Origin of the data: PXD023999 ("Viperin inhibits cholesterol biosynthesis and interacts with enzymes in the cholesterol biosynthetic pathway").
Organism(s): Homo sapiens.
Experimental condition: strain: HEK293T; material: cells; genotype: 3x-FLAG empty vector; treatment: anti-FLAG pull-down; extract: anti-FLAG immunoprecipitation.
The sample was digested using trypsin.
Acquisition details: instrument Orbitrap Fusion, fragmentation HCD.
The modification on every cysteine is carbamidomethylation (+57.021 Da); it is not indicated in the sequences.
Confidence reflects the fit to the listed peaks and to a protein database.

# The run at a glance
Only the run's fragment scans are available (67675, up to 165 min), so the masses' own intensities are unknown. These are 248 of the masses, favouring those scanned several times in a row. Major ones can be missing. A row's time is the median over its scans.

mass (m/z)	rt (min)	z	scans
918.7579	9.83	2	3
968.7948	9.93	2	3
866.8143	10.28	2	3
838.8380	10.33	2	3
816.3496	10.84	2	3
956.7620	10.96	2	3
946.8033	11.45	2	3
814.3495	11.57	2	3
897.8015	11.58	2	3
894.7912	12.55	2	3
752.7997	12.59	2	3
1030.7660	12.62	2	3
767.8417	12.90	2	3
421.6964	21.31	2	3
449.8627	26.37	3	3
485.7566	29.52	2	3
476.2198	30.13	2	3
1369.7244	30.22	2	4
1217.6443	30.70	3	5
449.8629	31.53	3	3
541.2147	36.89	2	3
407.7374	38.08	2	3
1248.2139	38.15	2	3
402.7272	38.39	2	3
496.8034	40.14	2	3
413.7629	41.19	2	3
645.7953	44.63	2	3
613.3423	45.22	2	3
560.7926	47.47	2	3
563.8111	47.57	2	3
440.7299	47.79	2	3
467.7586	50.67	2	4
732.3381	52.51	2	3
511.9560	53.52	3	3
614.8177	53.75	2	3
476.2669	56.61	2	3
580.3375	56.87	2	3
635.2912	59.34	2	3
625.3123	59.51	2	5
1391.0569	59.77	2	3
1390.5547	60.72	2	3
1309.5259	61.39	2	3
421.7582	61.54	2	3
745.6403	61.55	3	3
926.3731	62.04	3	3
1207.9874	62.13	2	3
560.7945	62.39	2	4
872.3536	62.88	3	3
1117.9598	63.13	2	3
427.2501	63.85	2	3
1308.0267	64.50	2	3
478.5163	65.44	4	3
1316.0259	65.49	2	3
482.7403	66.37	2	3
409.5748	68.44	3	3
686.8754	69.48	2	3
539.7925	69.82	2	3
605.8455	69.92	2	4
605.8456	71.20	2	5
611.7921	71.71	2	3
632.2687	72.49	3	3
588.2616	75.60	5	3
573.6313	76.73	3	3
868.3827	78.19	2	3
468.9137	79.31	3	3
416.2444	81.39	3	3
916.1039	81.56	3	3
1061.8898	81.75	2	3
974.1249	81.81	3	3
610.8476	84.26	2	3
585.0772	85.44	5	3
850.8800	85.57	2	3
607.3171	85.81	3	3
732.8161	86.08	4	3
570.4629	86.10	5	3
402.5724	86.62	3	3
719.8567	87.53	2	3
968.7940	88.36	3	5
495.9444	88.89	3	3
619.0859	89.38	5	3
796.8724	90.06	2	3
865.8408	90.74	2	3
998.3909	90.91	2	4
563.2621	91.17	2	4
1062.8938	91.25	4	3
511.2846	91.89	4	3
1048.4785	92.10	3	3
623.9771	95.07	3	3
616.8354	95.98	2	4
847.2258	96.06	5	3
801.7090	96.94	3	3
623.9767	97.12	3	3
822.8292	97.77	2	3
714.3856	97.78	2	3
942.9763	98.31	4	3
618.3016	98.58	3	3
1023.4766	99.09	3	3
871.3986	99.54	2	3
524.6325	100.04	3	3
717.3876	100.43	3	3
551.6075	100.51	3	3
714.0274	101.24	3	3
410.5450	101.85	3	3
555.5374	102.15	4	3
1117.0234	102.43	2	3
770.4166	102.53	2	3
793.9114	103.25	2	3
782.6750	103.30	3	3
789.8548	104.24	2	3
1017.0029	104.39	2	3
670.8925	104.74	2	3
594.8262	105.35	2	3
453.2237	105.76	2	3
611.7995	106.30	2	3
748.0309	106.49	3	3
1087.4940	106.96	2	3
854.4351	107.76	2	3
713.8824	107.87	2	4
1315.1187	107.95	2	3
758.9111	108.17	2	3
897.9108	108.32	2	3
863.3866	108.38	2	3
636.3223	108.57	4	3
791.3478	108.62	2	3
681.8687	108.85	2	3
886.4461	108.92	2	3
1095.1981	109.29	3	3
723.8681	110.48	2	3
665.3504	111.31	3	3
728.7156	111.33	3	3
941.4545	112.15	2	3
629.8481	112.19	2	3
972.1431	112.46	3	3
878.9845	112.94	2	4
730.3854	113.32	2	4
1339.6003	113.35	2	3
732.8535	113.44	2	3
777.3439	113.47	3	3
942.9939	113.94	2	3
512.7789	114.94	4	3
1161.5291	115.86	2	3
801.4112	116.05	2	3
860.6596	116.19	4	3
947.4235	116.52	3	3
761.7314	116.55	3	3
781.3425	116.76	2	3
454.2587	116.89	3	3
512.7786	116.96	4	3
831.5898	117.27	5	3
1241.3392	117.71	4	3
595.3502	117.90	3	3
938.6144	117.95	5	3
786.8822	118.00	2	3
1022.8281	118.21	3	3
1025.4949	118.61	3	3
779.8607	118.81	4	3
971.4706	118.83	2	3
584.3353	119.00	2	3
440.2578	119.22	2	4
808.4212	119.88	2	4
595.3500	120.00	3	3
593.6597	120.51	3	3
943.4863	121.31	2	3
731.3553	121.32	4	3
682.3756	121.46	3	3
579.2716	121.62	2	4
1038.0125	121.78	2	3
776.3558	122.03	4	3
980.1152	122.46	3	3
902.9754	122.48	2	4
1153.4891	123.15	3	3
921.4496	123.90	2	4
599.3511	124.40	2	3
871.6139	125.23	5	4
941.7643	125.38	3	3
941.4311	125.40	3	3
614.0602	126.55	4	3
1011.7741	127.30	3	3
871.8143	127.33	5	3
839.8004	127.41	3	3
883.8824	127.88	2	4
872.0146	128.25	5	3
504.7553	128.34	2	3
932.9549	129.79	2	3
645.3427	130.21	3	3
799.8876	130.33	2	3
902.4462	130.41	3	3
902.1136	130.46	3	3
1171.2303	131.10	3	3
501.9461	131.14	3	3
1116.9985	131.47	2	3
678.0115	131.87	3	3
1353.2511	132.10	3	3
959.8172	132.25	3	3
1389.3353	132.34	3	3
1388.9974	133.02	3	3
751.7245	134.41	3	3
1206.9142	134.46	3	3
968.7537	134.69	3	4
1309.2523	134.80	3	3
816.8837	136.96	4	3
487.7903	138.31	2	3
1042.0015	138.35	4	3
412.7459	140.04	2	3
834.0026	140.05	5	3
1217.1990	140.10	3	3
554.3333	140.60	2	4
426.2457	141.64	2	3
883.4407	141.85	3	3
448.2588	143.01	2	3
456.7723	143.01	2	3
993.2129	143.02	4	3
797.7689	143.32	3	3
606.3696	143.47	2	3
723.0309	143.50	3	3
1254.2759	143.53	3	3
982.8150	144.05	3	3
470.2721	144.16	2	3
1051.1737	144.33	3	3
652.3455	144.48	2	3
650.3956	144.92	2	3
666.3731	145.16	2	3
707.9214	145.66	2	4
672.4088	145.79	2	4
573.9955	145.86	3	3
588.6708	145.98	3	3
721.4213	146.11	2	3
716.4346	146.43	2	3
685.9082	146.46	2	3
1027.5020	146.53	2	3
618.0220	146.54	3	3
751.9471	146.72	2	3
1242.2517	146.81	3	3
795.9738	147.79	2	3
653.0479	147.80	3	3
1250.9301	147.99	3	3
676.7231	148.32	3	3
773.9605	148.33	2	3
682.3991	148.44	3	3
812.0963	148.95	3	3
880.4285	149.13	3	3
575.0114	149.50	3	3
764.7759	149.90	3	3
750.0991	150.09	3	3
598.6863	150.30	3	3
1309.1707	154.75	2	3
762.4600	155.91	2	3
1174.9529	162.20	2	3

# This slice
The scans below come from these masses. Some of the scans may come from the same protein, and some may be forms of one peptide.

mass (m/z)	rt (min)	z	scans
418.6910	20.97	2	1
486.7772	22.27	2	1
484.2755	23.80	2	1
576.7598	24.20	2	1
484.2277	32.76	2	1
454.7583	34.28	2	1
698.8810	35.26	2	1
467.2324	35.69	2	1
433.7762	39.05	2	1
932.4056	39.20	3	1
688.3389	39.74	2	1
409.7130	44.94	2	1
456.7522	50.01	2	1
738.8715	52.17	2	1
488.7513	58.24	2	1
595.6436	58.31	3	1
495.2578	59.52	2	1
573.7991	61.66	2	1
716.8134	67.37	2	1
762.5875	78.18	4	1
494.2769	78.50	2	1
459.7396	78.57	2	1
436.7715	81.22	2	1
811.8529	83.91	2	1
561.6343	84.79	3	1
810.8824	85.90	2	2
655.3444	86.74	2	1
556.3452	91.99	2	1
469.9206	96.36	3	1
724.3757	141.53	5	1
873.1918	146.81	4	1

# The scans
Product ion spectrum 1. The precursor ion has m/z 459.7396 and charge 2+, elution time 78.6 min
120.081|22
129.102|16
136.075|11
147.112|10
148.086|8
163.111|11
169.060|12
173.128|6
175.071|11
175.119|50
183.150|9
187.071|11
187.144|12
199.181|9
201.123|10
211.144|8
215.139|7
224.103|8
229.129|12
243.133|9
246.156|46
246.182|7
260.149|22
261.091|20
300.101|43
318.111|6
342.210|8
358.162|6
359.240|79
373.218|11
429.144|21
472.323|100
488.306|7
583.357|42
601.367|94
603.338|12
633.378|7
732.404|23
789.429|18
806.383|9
Likeliest peptide: EGMELLAR
Est. probability: 0.99
Other contenders: none in contention
Protein: Rab3 GTPase-activating protein non-catalytic subunit (RAB3GAP2, Q9H2M9)
Ions assigned: 472.323 (y4) | 601.367 (y5) | 359.240 (y3) | 175.119 (y1) | 246.156 (y2) | 300.101 (b3-H2O) | 583.357 (y5-H2O) | 732.404 (y6) | 429.144 (b4-H2O) | 261.091 (int. ME) | 789.429 (y7) | 229.129 (y2-NH3) | 169.060 (b2-H2O) | 187.071 (b2) | 243.133 (int. EL) | 342.210 (y3-NH3) | 215.139 (int. EL-CO) | 318.111 (b3)

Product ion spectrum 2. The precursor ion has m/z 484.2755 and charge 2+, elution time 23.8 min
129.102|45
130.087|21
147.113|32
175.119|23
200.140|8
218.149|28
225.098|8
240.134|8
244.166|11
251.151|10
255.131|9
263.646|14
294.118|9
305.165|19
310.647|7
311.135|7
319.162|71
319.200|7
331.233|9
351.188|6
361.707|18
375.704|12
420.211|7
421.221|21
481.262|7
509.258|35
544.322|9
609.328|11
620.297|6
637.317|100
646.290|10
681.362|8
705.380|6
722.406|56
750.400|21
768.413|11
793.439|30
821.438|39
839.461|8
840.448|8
Likeliest peptide: RGHSAQIAK
Est. probability: 0.99
Other contenders: none in contention
Protein: Kinesin-1 heavy chain (KIF5B, P33176) (or a close relative)
Ions assigned: 637.317 (b6) | 319.162 (b6²⁺) | 722.406 (a7) | 129.102 (y1-H2O) | 821.438 (b8) | 509.258 (b5) | 147.113 (y1) | 793.439 (y8-H2O) | 218.149 (y2) | 750.400 (b7) | 130.087 (y1-NH3) | 375.704 (b7²⁺) | 255.131 (b5²⁺) | 331.233 (y3) | 200.140 (y2-H2O) | 225.098 (int. HS) | 420.211 (b4-H2O) | 481.262 (a5) | 310.647 (b6-NH3²⁺) | 351.188 (b3)

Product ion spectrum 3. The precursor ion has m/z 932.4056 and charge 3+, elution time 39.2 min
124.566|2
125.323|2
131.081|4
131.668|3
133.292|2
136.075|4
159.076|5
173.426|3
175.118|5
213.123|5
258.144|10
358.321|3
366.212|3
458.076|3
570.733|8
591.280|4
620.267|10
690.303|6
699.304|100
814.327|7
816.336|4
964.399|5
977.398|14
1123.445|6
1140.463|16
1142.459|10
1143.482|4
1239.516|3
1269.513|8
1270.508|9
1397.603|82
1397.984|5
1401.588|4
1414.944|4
Likeliest peptide: unassigned

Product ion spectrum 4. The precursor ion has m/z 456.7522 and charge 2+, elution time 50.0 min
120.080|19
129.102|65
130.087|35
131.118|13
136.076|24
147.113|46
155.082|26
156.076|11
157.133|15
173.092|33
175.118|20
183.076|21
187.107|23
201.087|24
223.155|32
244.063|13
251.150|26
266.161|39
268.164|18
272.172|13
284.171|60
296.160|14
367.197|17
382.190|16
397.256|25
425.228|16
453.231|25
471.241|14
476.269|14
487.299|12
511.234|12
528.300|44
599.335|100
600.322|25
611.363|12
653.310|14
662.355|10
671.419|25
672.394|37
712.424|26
Likeliest peptide: EAIAMLHK
Est. probability: 0.99
Other contenders: none in contention
Protein: Cohesin subunit SA-2 (STAG2, Q8N3U4)
Ions assigned: 599.335 (y5) | 129.102 (y1-H2O) | 284.171 (y2) | 147.113 (y1) | 528.300 (y4) | 266.161 (y2-H2O) | 130.087 (y1-NH3) | 173.092 (a2) | 223.155 (int. LH-CO) | 251.150 (int. LH) | 712.424 (y6) | 453.231 (int. AMLH) | 397.256 (y3) | 201.087 (b2) | 183.076 (b2-H2O) | 367.197 (b4-H2O) | 382.190 (int. MLH) | 296.160 (b3-H2O)

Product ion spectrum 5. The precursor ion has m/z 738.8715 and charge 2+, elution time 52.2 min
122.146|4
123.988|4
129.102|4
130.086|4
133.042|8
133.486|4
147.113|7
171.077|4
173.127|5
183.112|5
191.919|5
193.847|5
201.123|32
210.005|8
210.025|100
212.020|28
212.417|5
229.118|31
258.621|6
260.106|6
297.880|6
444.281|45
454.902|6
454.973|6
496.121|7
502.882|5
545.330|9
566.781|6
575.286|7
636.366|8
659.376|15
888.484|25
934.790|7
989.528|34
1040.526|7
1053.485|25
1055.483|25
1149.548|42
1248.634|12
Likeliest peptide: EVVCTTQNTPTVK
Est. probability: 0.99
Other contenders: none in contention
Protein: RecQ-like DNA helicase BLM (BLM, P54132)
Ions assigned: 444.281 (y4) | 1149.548 (y10) | 989.528 (y9) | 201.123 (a2) | 229.118 (b2) | 888.484 (y8) | 659.376 (y6) | 1248.634 (y11) | 545.330 (y5) | 133.042 (C(cam) immonium) | 147.113 (y1) | 575.286 (y10²⁺) | 260.106 (int. VC) | 129.102 (y1-H2O) | 130.086 (y1-NH3)

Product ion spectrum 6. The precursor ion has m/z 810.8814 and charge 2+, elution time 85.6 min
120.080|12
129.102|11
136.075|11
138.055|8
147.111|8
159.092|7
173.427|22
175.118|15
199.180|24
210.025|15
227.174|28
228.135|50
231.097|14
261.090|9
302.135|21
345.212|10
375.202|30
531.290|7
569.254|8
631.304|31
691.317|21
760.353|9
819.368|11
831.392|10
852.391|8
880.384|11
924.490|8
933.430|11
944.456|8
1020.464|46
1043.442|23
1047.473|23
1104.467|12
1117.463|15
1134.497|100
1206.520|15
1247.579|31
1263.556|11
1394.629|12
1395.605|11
Likeliest peptide: LLMENPYEGPDSQK
Est. probability: 0.99
Other contenders: none in contention
Protein: Sister chromatid cohesion protein DCC1 (DSCC1, Q9BVC3)
Ions assigned: 1134.497 (y10) | 1020.464 (y9) | 631.304 (y6) | 227.174 (b2) | 199.180 (a2) | 1047.473 (b9) | 1117.463 (y10-NH3) | 129.102 (y1-H2O) | 1263.556 (y11) | 136.075 (Y immonium) | 760.353 (y7) | 261.090 (int. ME) | 147.111 (y1)
Looks chimeric with: INFLSNNQCENIR, 2+, precursor 811.39. Ions: 175.118 (y1) | 228.135 (b2) | 375.202 (b3) | 531.290 (y4) | 691.317 (y5) | 1247.579 (y10)

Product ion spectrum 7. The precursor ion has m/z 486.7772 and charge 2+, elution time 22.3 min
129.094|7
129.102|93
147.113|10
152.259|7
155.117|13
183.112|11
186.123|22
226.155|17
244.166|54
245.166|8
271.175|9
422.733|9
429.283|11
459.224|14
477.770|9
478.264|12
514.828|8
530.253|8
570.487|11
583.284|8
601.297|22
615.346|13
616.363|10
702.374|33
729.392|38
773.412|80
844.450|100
Likeliest peptide: KAASGEGKPK
Est. probability: 0.99
Other contenders: none in contention
Protein: Histone H1.3 (H1-3, P16402)
Ions assigned: 844.450 (y9) | 129.102 (y1-H2O) | 773.412 (y8) | 244.166 (y2) | 729.392 (b8) | 702.374 (y7) | 601.297 (b7) | 186.123 (int. GK) | 226.155 (y2-H2O) | 615.346 (y6) | 478.264 (prec-NH3²⁺) | 429.283 (y4) | 183.112 (b2-NH3) | 147.113 (y1) | 422.733 (y9²⁺) | 477.770 (prec-H2O²⁺) | 271.175 (b3) | 583.284 (b7-H2O)

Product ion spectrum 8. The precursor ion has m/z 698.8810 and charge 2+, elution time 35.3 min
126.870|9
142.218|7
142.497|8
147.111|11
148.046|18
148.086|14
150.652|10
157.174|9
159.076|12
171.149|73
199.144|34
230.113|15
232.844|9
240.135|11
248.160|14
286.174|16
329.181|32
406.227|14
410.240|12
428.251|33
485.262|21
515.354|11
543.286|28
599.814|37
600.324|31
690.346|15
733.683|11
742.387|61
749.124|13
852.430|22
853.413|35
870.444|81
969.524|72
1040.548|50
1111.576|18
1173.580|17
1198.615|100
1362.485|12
Likeliest peptide: VVSAAVQAQHSATK
Est. probability: 0.99
Other contenders: none in contention
Protein: Rab3 GTPase-activating protein non-catalytic subunit (RAB3GAP2, Q9H2M9)
Ions assigned: 1198.615 (y12) | 870.444 (y8) | 171.149 (a2) | 969.524 (y9) | 742.387 (y7) | 1040.548 (y10) | 599.814 (y12²⁺) | 853.413 (y8-NH3) | 199.144 (b2) | 428.251 (b5) | 329.181 (int. VSAA) | 543.286 (y5) | 852.430 (y8-H2O) | 485.262 (y9²⁺) | 1111.576 (y11) | 286.174 (b3) | 230.113 (int. SAA) | 248.160 (y2) | 406.227 (y4) | 159.076 (int. SA) | 410.240 (b5-H2O) | 147.111 (y1)

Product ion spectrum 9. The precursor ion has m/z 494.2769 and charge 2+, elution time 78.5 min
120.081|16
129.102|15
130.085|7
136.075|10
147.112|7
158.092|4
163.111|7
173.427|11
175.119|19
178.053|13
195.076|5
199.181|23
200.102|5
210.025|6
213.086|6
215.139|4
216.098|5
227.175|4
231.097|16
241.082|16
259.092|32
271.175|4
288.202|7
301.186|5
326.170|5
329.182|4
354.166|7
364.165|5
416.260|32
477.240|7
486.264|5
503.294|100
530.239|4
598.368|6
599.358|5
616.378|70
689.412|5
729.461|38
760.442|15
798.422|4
Likeliest peptide: EEILSGALR
Est. probability: 0.85
Other contenders: EELLSQIR (0.10)
The fragments do not clearly separate these candidates.
Protein: Rab3 GTPase-activating protein non-catalytic subunit (RAB3GAP2, Q9H2M9)
Ions assigned, taking the likeliest candidate: 503.294 (y5) | 616.378 (y6) | 729.461 (y7) | 416.260 (y4) | 259.092 (b2) | 199.181 (int. IL-CO) | 175.119 (y1) | 231.097 (a2) | 241.082 (b2-H2O) | 288.202 (y2) | 354.166 (b3-H2O) | 598.368 (y6-H2O) | 216.098 (int. SGA) | 599.358 (y6-NH3) | 486.264 (y5-NH3) | 271.175 (y2-NH3) | 329.182 (int. LSGA) | 158.092 (y1-NH3) | 227.175 (int. IL)

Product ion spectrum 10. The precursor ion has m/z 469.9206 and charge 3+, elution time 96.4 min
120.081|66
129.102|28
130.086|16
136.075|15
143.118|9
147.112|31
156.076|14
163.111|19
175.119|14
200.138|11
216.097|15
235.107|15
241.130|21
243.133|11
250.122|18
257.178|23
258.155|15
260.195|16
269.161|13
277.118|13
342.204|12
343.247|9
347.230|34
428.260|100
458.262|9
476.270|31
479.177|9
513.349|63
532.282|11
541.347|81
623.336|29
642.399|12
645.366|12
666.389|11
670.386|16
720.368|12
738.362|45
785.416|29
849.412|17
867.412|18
Likeliest peptide: TRLGLEDFESLK
Est. probability: 0.99
Other contenders: none in contention
Protein: Serine/threonine-protein kinase 38 (STK38, Q15208)
Ions assigned: 428.260 (b4) | 541.347 (b5) | 120.081 (F immonium) | 513.349 (a5) | 738.362 (y6) | 347.230 (y3) | 147.112 (y1) | 476.270 (y4) | 623.336 (y5) | 785.416 (b7) | 129.102 (y1-H2O) | 241.130 (b2-NH3) | 867.412 (y7) | 849.412 (y7-H2O) | 130.086 (y1-NH3) | 260.195 (y2) | 670.386 (b6) | 258.155 (b2) | 277.118 (int. FE) | 243.133 (int. LE) | 458.262 (y4-H2O) | 479.177 (int. DFES) | 343.247 (a3)

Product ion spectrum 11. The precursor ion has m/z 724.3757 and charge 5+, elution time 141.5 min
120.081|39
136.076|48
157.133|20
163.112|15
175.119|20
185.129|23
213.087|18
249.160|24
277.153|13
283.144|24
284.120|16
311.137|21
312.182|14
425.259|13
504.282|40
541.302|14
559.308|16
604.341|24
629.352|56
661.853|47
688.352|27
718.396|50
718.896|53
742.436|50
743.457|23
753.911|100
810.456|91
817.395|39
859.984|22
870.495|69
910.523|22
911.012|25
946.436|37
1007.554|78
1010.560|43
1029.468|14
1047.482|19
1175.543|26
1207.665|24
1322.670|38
Likeliest peptide: KDTLTEEETQFYIAETVLAIDSIHQLGFIHR
Est. probability: 0.99
Other contenders: none in contention
Protein: Serine/threonine-protein kinase 38 (STK38, Q15208)
Ions assigned: 753.911 (y13²⁺) | 810.456 (y14²⁺) | 1007.554 (y8) | 870.495 (y7) | 629.352 (y5) | 718.896 (y12²⁺+i) | 742.436 (y6) | 718.396 (y12²⁺) | 136.076 (Y immonium) | 661.853 (y11²⁺) | 1010.560 (y18²⁺) | 504.282 (y8²⁺) | 120.081 (F immonium) | 817.395 (b7) | 946.436 (b8) | 688.352 (b6) | 1175.543 (b10) | 249.160 (int. YI-CO) | 283.144 (int. FY-CO) | 1207.665 (y10) | 604.341 (y10²⁺) | 185.129 (int. IA) | 859.984 (y15²⁺) | 910.523 (y16²⁺) | 311.137 (int. FY) | 175.119 (y1) | 157.133 (int. IA-CO) | 1047.482 (b9) | 559.308 (b5) | 541.302 (b5-H2O) | 312.182 (y2) | 1029.468 (b9-H2O) | 277.153 (int. YI) | 425.259 (y3)

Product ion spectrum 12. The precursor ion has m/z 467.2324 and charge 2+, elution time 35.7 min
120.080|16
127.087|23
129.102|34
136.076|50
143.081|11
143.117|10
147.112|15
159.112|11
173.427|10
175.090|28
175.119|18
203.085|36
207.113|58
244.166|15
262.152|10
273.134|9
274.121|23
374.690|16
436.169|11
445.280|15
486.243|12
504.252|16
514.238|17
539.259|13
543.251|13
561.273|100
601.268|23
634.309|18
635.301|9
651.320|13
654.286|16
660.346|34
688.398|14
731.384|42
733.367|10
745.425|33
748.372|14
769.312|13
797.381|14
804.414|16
Likeliest peptide: MAAAAGGAASR
Est. probability: 0.98
Other contenders: none in contention
Protein: Homeobox protein goosecoid-2 (GSC2, O15499)
Ions assigned: 731.384 (y9) | 203.085 (b2) | 660.346 (y8) | 175.090 (a2) | 274.121 (b3) | 601.268 (b8) | 175.119 (y1) | 262.152 (y2)

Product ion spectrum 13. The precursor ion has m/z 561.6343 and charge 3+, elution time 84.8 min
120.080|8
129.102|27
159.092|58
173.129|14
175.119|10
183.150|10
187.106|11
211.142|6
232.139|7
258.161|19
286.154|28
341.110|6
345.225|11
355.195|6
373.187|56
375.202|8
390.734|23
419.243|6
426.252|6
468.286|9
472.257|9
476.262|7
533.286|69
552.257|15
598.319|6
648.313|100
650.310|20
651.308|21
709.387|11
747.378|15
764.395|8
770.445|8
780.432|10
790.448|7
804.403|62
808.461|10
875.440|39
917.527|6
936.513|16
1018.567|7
Likeliest peptide: PLKEPSGVAGVDGMLGR
Est. probability: 0.99
Other contenders: none in contention
Protein: ATP-dependent RNA helicase DDX54 (DDX54, Q8TDD1)
Ions assigned: 648.313 (y6) | 533.286 (y5) | 804.403 (y8) | 875.440 (y9) | 936.513 (b10) | 747.378 (y7) | 345.225 (y3) | 709.387 (b7) | 183.150 (a2) | 808.461 (b8) | 175.119 (y1) | 468.286 (b4) | 232.139 (y2) | 790.448 (b8-H2O) | 476.262 (y4) | 1018.567 (b11-NH3) | 355.195 (b7²⁺) | 211.142 (b2)

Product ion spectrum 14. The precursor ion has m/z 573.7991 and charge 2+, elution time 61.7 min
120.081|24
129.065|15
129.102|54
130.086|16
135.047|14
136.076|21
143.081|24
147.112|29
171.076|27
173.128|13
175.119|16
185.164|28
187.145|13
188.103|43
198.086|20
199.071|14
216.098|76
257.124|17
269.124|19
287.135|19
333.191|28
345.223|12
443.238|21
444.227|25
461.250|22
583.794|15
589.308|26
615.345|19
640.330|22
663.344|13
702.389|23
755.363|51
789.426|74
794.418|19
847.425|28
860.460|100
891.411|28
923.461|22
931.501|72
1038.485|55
Likeliest peptide: NTAASLQQWK
Est. probability: 0.99
Other contenders: none in contention
Protein: Survival motor neuron protein (SMN1, Q16637)
Ions assigned: 860.460 (y7) | 216.098 (b2) | 789.426 (y6) | 931.501 (y8) | 129.102 (y1-H2O) | 188.103 (a2) | 147.112 (y1) | 333.191 (y2) | 589.308 (y4) | 444.227 (y3-NH3) | 143.081 (int. AA) | 702.389 (y5) | 461.250 (y3) | 443.238 (y3-H2O) | 198.086 (b2-H2O) | 269.124 (b3-H2O) | 287.135 (b3) | 257.124 (int. QQ) | 130.086 (y1-NH3) | 199.071 (b2-NH3)

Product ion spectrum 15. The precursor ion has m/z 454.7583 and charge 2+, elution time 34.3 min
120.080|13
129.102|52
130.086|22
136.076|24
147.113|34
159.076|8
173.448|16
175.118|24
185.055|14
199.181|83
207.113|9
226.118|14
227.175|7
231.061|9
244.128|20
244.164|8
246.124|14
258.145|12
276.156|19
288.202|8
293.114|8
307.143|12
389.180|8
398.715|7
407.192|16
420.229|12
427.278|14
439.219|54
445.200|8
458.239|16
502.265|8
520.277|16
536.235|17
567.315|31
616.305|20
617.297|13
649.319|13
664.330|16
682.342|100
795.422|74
Likeliest peptide: IIDKYEK
Est. probability: 0.99
Other contenders: none in contention
Protein: Nucleolar complex protein 3 homolog (NOC3L, Q8WTT2)
Ions assigned: 682.342 (y5) | 199.181 (a2) | 795.422 (y6) | 439.219 (y3) | 129.102 (y1-H2O) | 147.113 (y1) | 567.315 (y4) | 136.076 (Y immonium) | 130.086 (y1-NH3) | 244.128 (int. DK) | 276.156 (y2) | 536.235 (int. DKYE) | 520.277 (int. IDKY) | 664.330 (y5-H2O) | 407.192 (int. DKY) | 258.145 (y2-H2O) | 293.114 (int. YE) | 227.175 (b2)

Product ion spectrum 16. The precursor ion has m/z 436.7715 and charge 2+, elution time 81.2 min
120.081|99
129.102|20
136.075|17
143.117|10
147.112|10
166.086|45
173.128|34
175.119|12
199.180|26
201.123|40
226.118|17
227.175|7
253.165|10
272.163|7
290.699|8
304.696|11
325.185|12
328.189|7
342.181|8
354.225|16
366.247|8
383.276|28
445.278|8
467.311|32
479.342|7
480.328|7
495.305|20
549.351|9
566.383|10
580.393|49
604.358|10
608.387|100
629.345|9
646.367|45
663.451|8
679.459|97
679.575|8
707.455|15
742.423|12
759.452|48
Likeliest peptide: ILRPQVF
Est. probability: 0.99
Other contenders: none in contention
Protein: RecQ-like DNA helicase BLM (BLM, P54132)
Ions assigned: 608.387 (b5) | 120.081 (F immonium) | 679.459 (a6) | 580.393 (a5) | 759.452 (y6) | 166.086 (y1) | 646.367 (y5) | 383.276 (b3) | 199.180 (a2) | 495.305 (int. LRPQ) | 226.118 (int. PQ) | 707.455 (b6) | 325.185 (int. PQV) | 742.423 (y6-NH3) | 304.696 (b5²⁺) | 629.345 (y5-NH3) | 366.247 (b3-NH3) | 227.175 (b2) | 480.328 (b4)

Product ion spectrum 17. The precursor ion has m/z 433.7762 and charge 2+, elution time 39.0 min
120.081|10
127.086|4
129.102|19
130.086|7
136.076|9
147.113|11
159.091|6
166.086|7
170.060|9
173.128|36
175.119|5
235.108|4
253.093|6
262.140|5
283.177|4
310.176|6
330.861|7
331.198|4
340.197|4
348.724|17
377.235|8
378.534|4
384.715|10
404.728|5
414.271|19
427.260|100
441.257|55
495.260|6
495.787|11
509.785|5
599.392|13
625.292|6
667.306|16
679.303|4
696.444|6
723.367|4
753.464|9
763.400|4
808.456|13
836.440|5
Likeliest peptide: LGPGKPGLK
Est. probability: 0.99
Other contenders: none in contention
Protein: Survival motor neuron protein (SMN1, Q16637)
Ions assigned: 414.271 (y4) | 129.102 (y1-H2O) | 348.724 (y7²⁺) | 599.392 (y6) | 147.113 (y1) | 753.464 (y8) | 377.235 (y8²⁺) | 130.086 (y1-NH3) | 696.444 (y7)

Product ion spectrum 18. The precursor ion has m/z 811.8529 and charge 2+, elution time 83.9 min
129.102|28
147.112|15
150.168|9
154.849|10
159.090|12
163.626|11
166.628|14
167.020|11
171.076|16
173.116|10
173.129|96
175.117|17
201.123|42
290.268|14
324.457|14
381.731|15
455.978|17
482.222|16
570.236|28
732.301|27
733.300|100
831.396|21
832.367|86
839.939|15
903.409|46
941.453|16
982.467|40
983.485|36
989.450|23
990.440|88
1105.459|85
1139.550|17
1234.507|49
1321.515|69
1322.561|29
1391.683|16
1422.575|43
Likeliest peptide: unassigned

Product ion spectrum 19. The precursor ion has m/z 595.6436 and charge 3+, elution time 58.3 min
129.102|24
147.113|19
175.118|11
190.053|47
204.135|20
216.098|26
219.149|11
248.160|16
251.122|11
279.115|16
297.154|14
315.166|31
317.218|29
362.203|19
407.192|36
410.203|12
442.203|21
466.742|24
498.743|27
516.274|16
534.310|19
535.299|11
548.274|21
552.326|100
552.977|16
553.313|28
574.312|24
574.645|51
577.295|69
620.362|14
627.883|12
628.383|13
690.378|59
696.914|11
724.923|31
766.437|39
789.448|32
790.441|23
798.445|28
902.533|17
Likeliest peptide: (ac)-M(ox)M(ox)GHRPVLVLSQNTK
Est. probability: 0.99
Other contenders: none in contention
Protein: T-complex protein 1 subunit gamma (CCT3, P49368)
Ions assigned: 577.295 (y5) | 690.378 (y6) | 190.053 (b1) | 766.437 (y14-CH4SO²⁺) | 789.448 (y7) | 724.923 (y13²⁺) | 798.445 (y14²⁺) | 498.743 (b8²⁺) | 574.312 (prec-CH4SO³⁺) | 129.102 (y1-H2O) | 548.274 (b9²⁺) | 442.203 (b7²⁺) | 147.113 (y1) | 362.203 (y3) | 902.533 (y8) | 248.160 (y2) | 628.383 (y11²⁺+i) | 627.883 (y11²⁺)

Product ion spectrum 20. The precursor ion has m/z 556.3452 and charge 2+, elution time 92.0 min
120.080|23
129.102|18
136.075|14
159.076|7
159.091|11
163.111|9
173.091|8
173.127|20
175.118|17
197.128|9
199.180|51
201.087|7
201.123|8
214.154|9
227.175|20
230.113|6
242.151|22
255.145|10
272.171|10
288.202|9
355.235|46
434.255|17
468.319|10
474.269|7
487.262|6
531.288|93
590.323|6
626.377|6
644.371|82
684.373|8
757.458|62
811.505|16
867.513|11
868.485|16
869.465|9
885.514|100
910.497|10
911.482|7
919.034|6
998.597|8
Likeliest peptide: IIQLLGTTPR
Est. probability: 0.99
Other contenders: none in contention
Protein: Focadhesin (FOCAD, Q5VW36)
Ions assigned: 885.514 (y8) | 531.288 (y5) | 644.371 (y6) | 757.458 (y7) | 199.180 (a2) | 355.235 (b3) | 242.151 (int. IQ) | 227.175 (b2) | 434.255 (y8-H2O²⁺) | 175.118 (y1) | 868.485 (y8-NH3) | 867.513 (y8-H2O) | 255.145 (y2-NH3) | 272.171 (y2) | 468.319 (b4) | 214.154 (int. IQ-CO) | 998.597 (y9) | 474.269 (y4) | 159.076 (int. GT)

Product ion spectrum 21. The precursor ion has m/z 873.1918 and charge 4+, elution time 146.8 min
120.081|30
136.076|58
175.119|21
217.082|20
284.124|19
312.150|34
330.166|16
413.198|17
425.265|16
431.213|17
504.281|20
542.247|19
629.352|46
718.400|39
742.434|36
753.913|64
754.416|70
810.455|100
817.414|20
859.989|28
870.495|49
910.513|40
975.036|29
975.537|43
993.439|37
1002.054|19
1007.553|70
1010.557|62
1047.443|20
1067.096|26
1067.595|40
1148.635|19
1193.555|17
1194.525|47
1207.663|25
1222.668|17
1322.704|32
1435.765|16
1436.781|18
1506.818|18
Against scan 11, this peptide measures about 128.10 Da lighter. The peaks in common include that scan's y8²⁺, y10, y12²⁺, y13²⁺, y14²⁺, y15²⁺, y16²⁺ and y18²⁺. Moved by the same mass: that scan's b5 to 431.213 (b4 here), b10 to 1047.443 (b9 here).
Likeliest peptide: DTLTEEETQFYIAETVLAIDSIHQLGFIHR
Est. probability: 0.99
Other contenders: none in contention
Protein: Serine/threonine-protein kinase 38 (STK38, Q15208)
Ions assigned: 810.455 (y14²⁺) | 754.416 (y13²⁺+i) | 1007.553 (y8) | 753.913 (y13²⁺) | 1010.557 (y18²⁺) | 136.076 (Y immonium) | 870.495 (y7) | 1194.525 (b10) | 629.352 (y5) | 975.537 (y17²⁺+i) | 1067.595 (y19²⁺+i) | 910.513 (y16²⁺) | 718.400 (y12²⁺) | 742.434 (y6) | 1322.704 (y11) | 120.081 (F immonium) | 975.036 (y17²⁺) | 859.989 (y15²⁺) | 1067.096 (y19²⁺) | 1207.663 (y10) | 175.119 (y1) | 217.082 (b2) | 504.281 (y8²⁺) | 1047.443 (b9) | 1148.635 (y20²⁺) | 542.247 (b5-H2O) | 1506.818 (y13) | 431.213 (b4) | 425.265 (y3) | 330.166 (b3)

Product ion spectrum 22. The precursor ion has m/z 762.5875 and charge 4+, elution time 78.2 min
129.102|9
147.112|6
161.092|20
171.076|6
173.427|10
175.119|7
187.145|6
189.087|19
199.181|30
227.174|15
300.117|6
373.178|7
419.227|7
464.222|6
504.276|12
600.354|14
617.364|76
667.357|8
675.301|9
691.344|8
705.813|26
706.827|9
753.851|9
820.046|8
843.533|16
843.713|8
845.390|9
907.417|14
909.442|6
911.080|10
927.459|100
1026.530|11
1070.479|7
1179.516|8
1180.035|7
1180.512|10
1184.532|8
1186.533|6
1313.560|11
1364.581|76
Likeliest peptide: not identified

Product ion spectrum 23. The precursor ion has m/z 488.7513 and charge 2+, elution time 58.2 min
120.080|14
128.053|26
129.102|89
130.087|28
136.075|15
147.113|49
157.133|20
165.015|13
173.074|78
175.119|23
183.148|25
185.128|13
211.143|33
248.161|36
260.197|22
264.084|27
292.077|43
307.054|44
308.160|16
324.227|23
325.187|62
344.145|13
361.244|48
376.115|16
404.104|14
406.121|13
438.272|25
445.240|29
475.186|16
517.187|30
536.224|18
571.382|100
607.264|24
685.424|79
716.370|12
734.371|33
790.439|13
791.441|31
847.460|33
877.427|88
Likeliest peptide: MCNPIITK
Est. probability: 0.98
Other contenders: none in contention
Protein: Heat shock 70 kDa protein 1-like (HSPA1L, P34931)
Ions assigned: 571.382 (y5) | 129.102 (y1-H2O) | 685.424 (y6) | 325.187 (int. NPI) | 147.113 (y1) | 361.244 (y3) | 292.077 (b2) | 248.161 (y2) | 130.087 (y1-NH3) | 264.084 (a2) | 438.272 (int. NPII) | 324.227 (int. PII) | 406.121 (b3)

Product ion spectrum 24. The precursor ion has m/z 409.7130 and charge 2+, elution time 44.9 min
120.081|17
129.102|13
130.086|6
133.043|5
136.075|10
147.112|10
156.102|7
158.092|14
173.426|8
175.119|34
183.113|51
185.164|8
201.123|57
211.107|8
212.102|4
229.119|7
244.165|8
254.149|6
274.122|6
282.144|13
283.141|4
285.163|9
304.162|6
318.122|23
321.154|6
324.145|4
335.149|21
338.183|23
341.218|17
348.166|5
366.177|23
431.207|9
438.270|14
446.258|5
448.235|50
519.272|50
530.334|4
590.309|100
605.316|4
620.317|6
Likeliest peptide: EVAALCR
Est. probability: 0.99
Other contenders: none in contention
Protein: X-ray repair cross-complementing protein 6 (XRCC6, P12956)
Ions assigned: 590.309 (y5) | 201.123 (a2) | 519.272 (y4) | 448.235 (y3) | 175.119 (y1) | 318.122 (y2-NH3) | 335.149 (y2) | 158.092 (y1-NH3) | 282.144 (b3-H2O) | 431.207 (y3-NH3) | 211.107 (b2-H2O) | 229.119 (b2) | 274.122 (int. LC) | 133.043 (C(cam) immonium)

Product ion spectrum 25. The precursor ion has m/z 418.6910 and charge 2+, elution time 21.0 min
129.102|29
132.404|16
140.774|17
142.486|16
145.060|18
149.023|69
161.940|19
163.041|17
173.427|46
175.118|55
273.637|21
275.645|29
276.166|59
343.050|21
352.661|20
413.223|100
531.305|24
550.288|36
Likeliest peptide: DGNHHTR
Est. probability: 0.98
Other contenders: none in contention
Protein: RecQ-like DNA helicase BLM (BLM, P54132)
Ions assigned: 413.223 (y3) | 276.166 (y2) | 175.118 (y1) | 550.288 (y4) | 275.645 (y4²⁺) | 352.661 (y6-NH3²⁺) | 145.060 (a2)

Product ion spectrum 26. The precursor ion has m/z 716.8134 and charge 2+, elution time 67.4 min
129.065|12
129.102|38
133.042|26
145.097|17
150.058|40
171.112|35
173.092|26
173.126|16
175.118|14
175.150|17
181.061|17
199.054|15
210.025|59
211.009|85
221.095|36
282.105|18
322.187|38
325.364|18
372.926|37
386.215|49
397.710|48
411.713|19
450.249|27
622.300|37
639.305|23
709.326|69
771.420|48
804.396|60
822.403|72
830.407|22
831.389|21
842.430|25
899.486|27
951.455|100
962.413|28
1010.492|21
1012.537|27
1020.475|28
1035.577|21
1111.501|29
Likeliest peptide: ALHQGDSLECTAM
Est. probability: 0.99
Other contenders: none in contention
Protein: Coatomer subunit epsilon (COPE, O14579)
Ions assigned: 951.455 (b9) | 822.403 (b8) | 709.326 (b7) | 804.396 (b8-H2O) | 150.058 (y1) | 322.187 (b3) | 622.300 (b6) | 221.095 (y2) | 1111.501 (b10) | 450.249 (b4) | 133.042 (C(cam) immonium) | 411.713 (b8²⁺)

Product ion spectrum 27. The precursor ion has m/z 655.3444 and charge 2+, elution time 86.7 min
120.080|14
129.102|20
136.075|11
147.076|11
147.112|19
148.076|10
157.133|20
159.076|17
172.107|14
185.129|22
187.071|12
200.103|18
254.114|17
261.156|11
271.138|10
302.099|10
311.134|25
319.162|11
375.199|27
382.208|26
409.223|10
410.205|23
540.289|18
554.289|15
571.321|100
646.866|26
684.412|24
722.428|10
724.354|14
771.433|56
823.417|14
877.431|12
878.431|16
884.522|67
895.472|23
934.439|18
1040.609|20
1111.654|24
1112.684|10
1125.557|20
Likeliest peptide: LATENLQYMVK
Est. probability: 0.90
Other contenders: none in contention
Protein: Protein MMS22-like (MMS22L, Q6ZRQ5)
Ions assigned: 895.472 (y7) | 185.129 (b2) | 157.133 (a2) | 129.102 (y1-H2O) | 1125.557 (y9) | 147.112 (y1) | 540.289 (y4) | 878.431 (y7-NH3) | 554.289 (y9-H2O²⁺) | 136.075 (Y immonium)
Looks chimeric with: QAAGVISLPVGGNK, 2+, precursor 655.88. Ions: 200.103 (b2) | 261.156 (y2) | 375.199 (y4) | 571.321 (y6) | 771.433 (y8) | 884.522 (y9) | 1040.609 (y11) | 1111.654 (y12)

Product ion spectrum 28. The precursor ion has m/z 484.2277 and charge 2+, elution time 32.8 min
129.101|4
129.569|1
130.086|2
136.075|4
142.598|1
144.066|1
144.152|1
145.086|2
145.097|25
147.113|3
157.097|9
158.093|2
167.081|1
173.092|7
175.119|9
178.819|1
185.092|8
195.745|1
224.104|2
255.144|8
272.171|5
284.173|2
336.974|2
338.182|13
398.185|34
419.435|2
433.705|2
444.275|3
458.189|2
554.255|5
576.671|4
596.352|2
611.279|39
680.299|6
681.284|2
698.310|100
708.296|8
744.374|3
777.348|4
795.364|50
Likeliest peptide: TAPSGSEYR
Est. probability: 0.99
Other contenders: none in contention
Protein: Pleiotropic regulator 1 (PLRG1, O43660)
Ions assigned: 698.310 (y6) | 795.364 (y7) | 611.279 (y5) | 398.185 (y7²⁺) | 145.097 (a2) | 338.182 (y2) | 157.097 (int. PS-CO) | 175.119 (y1) | 185.092 (int. PS) | 173.092 (b2) | 680.299 (y6-H2O) | 554.255 (y4) | 777.348 (y7-H2O) | 136.075 (Y immonium) | 458.189 (int. PSGSE) | 433.705 (y8²⁺) | 681.284 (y6-NH3) | 158.093 (y1-NH3) | 167.081 (int. PS-H2O)

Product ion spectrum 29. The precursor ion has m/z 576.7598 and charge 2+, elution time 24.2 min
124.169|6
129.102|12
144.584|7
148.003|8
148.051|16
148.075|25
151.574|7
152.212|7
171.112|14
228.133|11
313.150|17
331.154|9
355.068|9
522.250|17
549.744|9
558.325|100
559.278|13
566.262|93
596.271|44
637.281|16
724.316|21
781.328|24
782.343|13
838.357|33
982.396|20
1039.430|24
Likeliest peptide: LGGSGGSN(deam)GSSSGK
Est. probability: 0.98
Other contenders: none in contention
Protein: RNA-binding protein 15 (RBM15, Q96T37)
Ions assigned: 838.357 (y10) | 781.328 (y9) | 1039.430 (y13) | 724.316 (y8) | 982.396 (y12) | 522.250 (y6) | 637.281 (y7) | 171.112 (b2) | 129.102 (y1-H2O) | 228.133 (b3)

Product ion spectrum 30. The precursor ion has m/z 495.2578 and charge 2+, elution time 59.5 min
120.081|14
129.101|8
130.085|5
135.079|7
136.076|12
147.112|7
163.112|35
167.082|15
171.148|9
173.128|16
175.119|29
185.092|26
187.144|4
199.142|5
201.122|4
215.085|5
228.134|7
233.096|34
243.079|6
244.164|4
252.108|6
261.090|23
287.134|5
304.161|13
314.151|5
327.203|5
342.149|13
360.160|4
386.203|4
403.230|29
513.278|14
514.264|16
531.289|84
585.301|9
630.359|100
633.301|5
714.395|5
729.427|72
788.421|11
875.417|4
Likeliest peptide: EMVVQVER
Est. probability: 0.99
Other contenders: none in contention
Protein: A-kinase anchor protein 12 (AKAP12, Q02952)
Ions assigned: 630.359 (y5) | 531.289 (y4) | 729.427 (y6) | 233.096 (a2) | 403.230 (y3) | 175.119 (y1) | 261.090 (b2) | 514.264 (y4-NH3) | 513.278 (y4-H2O) | 304.161 (y2) | 342.149 (b3-H2O) | 171.148 (int. VV-CO) | 228.134 (int. VQ) | 243.079 (b2-H2O) | 327.203 (int. VVQ) | 287.134 (y2-NH3) | 199.142 (int. VV) | 360.160 (b3) | 386.203 (y3-NH3)

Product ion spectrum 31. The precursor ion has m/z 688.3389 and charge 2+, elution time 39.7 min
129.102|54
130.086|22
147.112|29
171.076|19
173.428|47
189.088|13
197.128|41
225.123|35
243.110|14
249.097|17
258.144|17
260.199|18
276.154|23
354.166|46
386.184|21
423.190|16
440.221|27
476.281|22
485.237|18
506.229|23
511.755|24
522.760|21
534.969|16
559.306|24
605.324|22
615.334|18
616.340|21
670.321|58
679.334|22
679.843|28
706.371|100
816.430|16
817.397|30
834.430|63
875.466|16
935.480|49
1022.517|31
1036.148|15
Likeliest peptide: (pyro)-QLESTQTESNKK
Est. probability: 0.99
Other contenders: none in contention
Protein: Kinesin-1 heavy chain (KIF5B, P33176)
Ions assigned: 706.371 (y6) | 834.430 (y7) | 129.102 (y1-H2O) | 935.480 (y8) | 354.166 (b3) | 197.128 (a2) | 225.123 (b2) | 1022.517 (y9) | 817.397 (y7-NH3) | 147.112 (y1) | 511.755 (y9²⁺) | 605.324 (y5) | 679.334 (prec-H2O²⁺) | 476.281 (y4) | 130.086 (y1-NH3) | 171.076 (int. ST-H2O) | 423.190 (b4-H2O) | 189.088 (int. ST)

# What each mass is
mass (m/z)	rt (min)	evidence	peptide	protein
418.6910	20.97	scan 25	DGNHHTR	BLM
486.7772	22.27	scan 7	KAASGEGKPK	H1-3
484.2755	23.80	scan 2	RGHSAQIAK	KIF5B (or a close relative)
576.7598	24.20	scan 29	LGGSGGSN(deam)GSSSGK	RBM15
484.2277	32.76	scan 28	TAPSGSEYR	PLRG1
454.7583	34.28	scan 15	IIDKYEK	NOC3L
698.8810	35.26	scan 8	VVSAAVQAQHSATK	RAB3GAP2
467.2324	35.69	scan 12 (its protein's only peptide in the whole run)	MAAAAGGAASR	GSC2 (rests on one peptide)
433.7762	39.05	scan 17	LGPGKPGLK	SMN1
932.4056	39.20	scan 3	no label	-
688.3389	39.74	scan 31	(pyro)-QLESTQTESNKK	KIF5B
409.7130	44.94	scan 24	EVAALCR	XRCC6
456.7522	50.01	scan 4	EAIAMLHK	STAG2
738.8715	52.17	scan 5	EVVCTTQNTPTVK	BLM
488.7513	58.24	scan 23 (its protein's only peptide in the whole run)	MCNPIITK	HSPA1L (rests on one peptide)
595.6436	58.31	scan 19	(ac)-M(ox)M(ox)GHRPVLVLSQNTK	CCT3
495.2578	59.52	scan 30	EMVVQVER	AKAP12
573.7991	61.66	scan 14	NTAASLQQWK	SMN1
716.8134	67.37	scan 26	ALHQGDSLECTAM	COPE
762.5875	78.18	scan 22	no label	-
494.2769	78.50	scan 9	EEILSGALR	RAB3GAP2
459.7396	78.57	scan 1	EGMELLAR	RAB3GAP2
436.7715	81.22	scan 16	ILRPQVF	BLM
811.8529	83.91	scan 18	no label	-
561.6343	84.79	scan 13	PLKEPSGVAGVDGMLGR	DDX54
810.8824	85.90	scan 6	LLMENPYEGPDSQK	DSCC1
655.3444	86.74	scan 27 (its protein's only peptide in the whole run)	LATENLQYMVK	MMS22L (rests on one peptide)
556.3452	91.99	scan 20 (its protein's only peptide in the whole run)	IIQLLGTTPR	FOCAD (rests on one peptide)
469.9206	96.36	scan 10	TRLGLEDFESLK	STK38
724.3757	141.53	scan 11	KDTLTEEETQFYIAETVLAIDSIHQLGFIHR	STK38
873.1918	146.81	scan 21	DTLTEEETQFYIAETVLAIDSIHQLGFIHR	STK38

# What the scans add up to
- Scans 1, 8 and 9: 3 peptides of Rab3 GTPase-activating protein non-catalytic subunit (RAB3GAP2, Q9H2M9). These scans cover residues 27-35, 1220-1233 and 1323-1330 of its 1393 residues.
- Scans 2 and 31: 2 peptides of Kinesin-1 heavy chain (KIF5B, P33176). These scans cover residues 610-621 and 914-922 of its 963 residues. 1 of the peptides could also come from a close relative.
- Scans 5, 16 and 25: 3 peptides of RecQ-like DNA helicase BLM (BLM, P54132). These scans cover residues 117-129, 847-853 and 1010-1016 of its 1417 residues.
- Scans 10, 11 and 21: 3 peptides of Serine/threonine-protein kinase 38 (STK38, Q15208). These scans cover residues 82-93 and 181-211 of its 465 residues.
- Scans 14 and 17: 2 peptides of Survival motor neuron protein (SMN1, Q16637). These scans cover residues 84-93 and 205-213 of its 294 residues.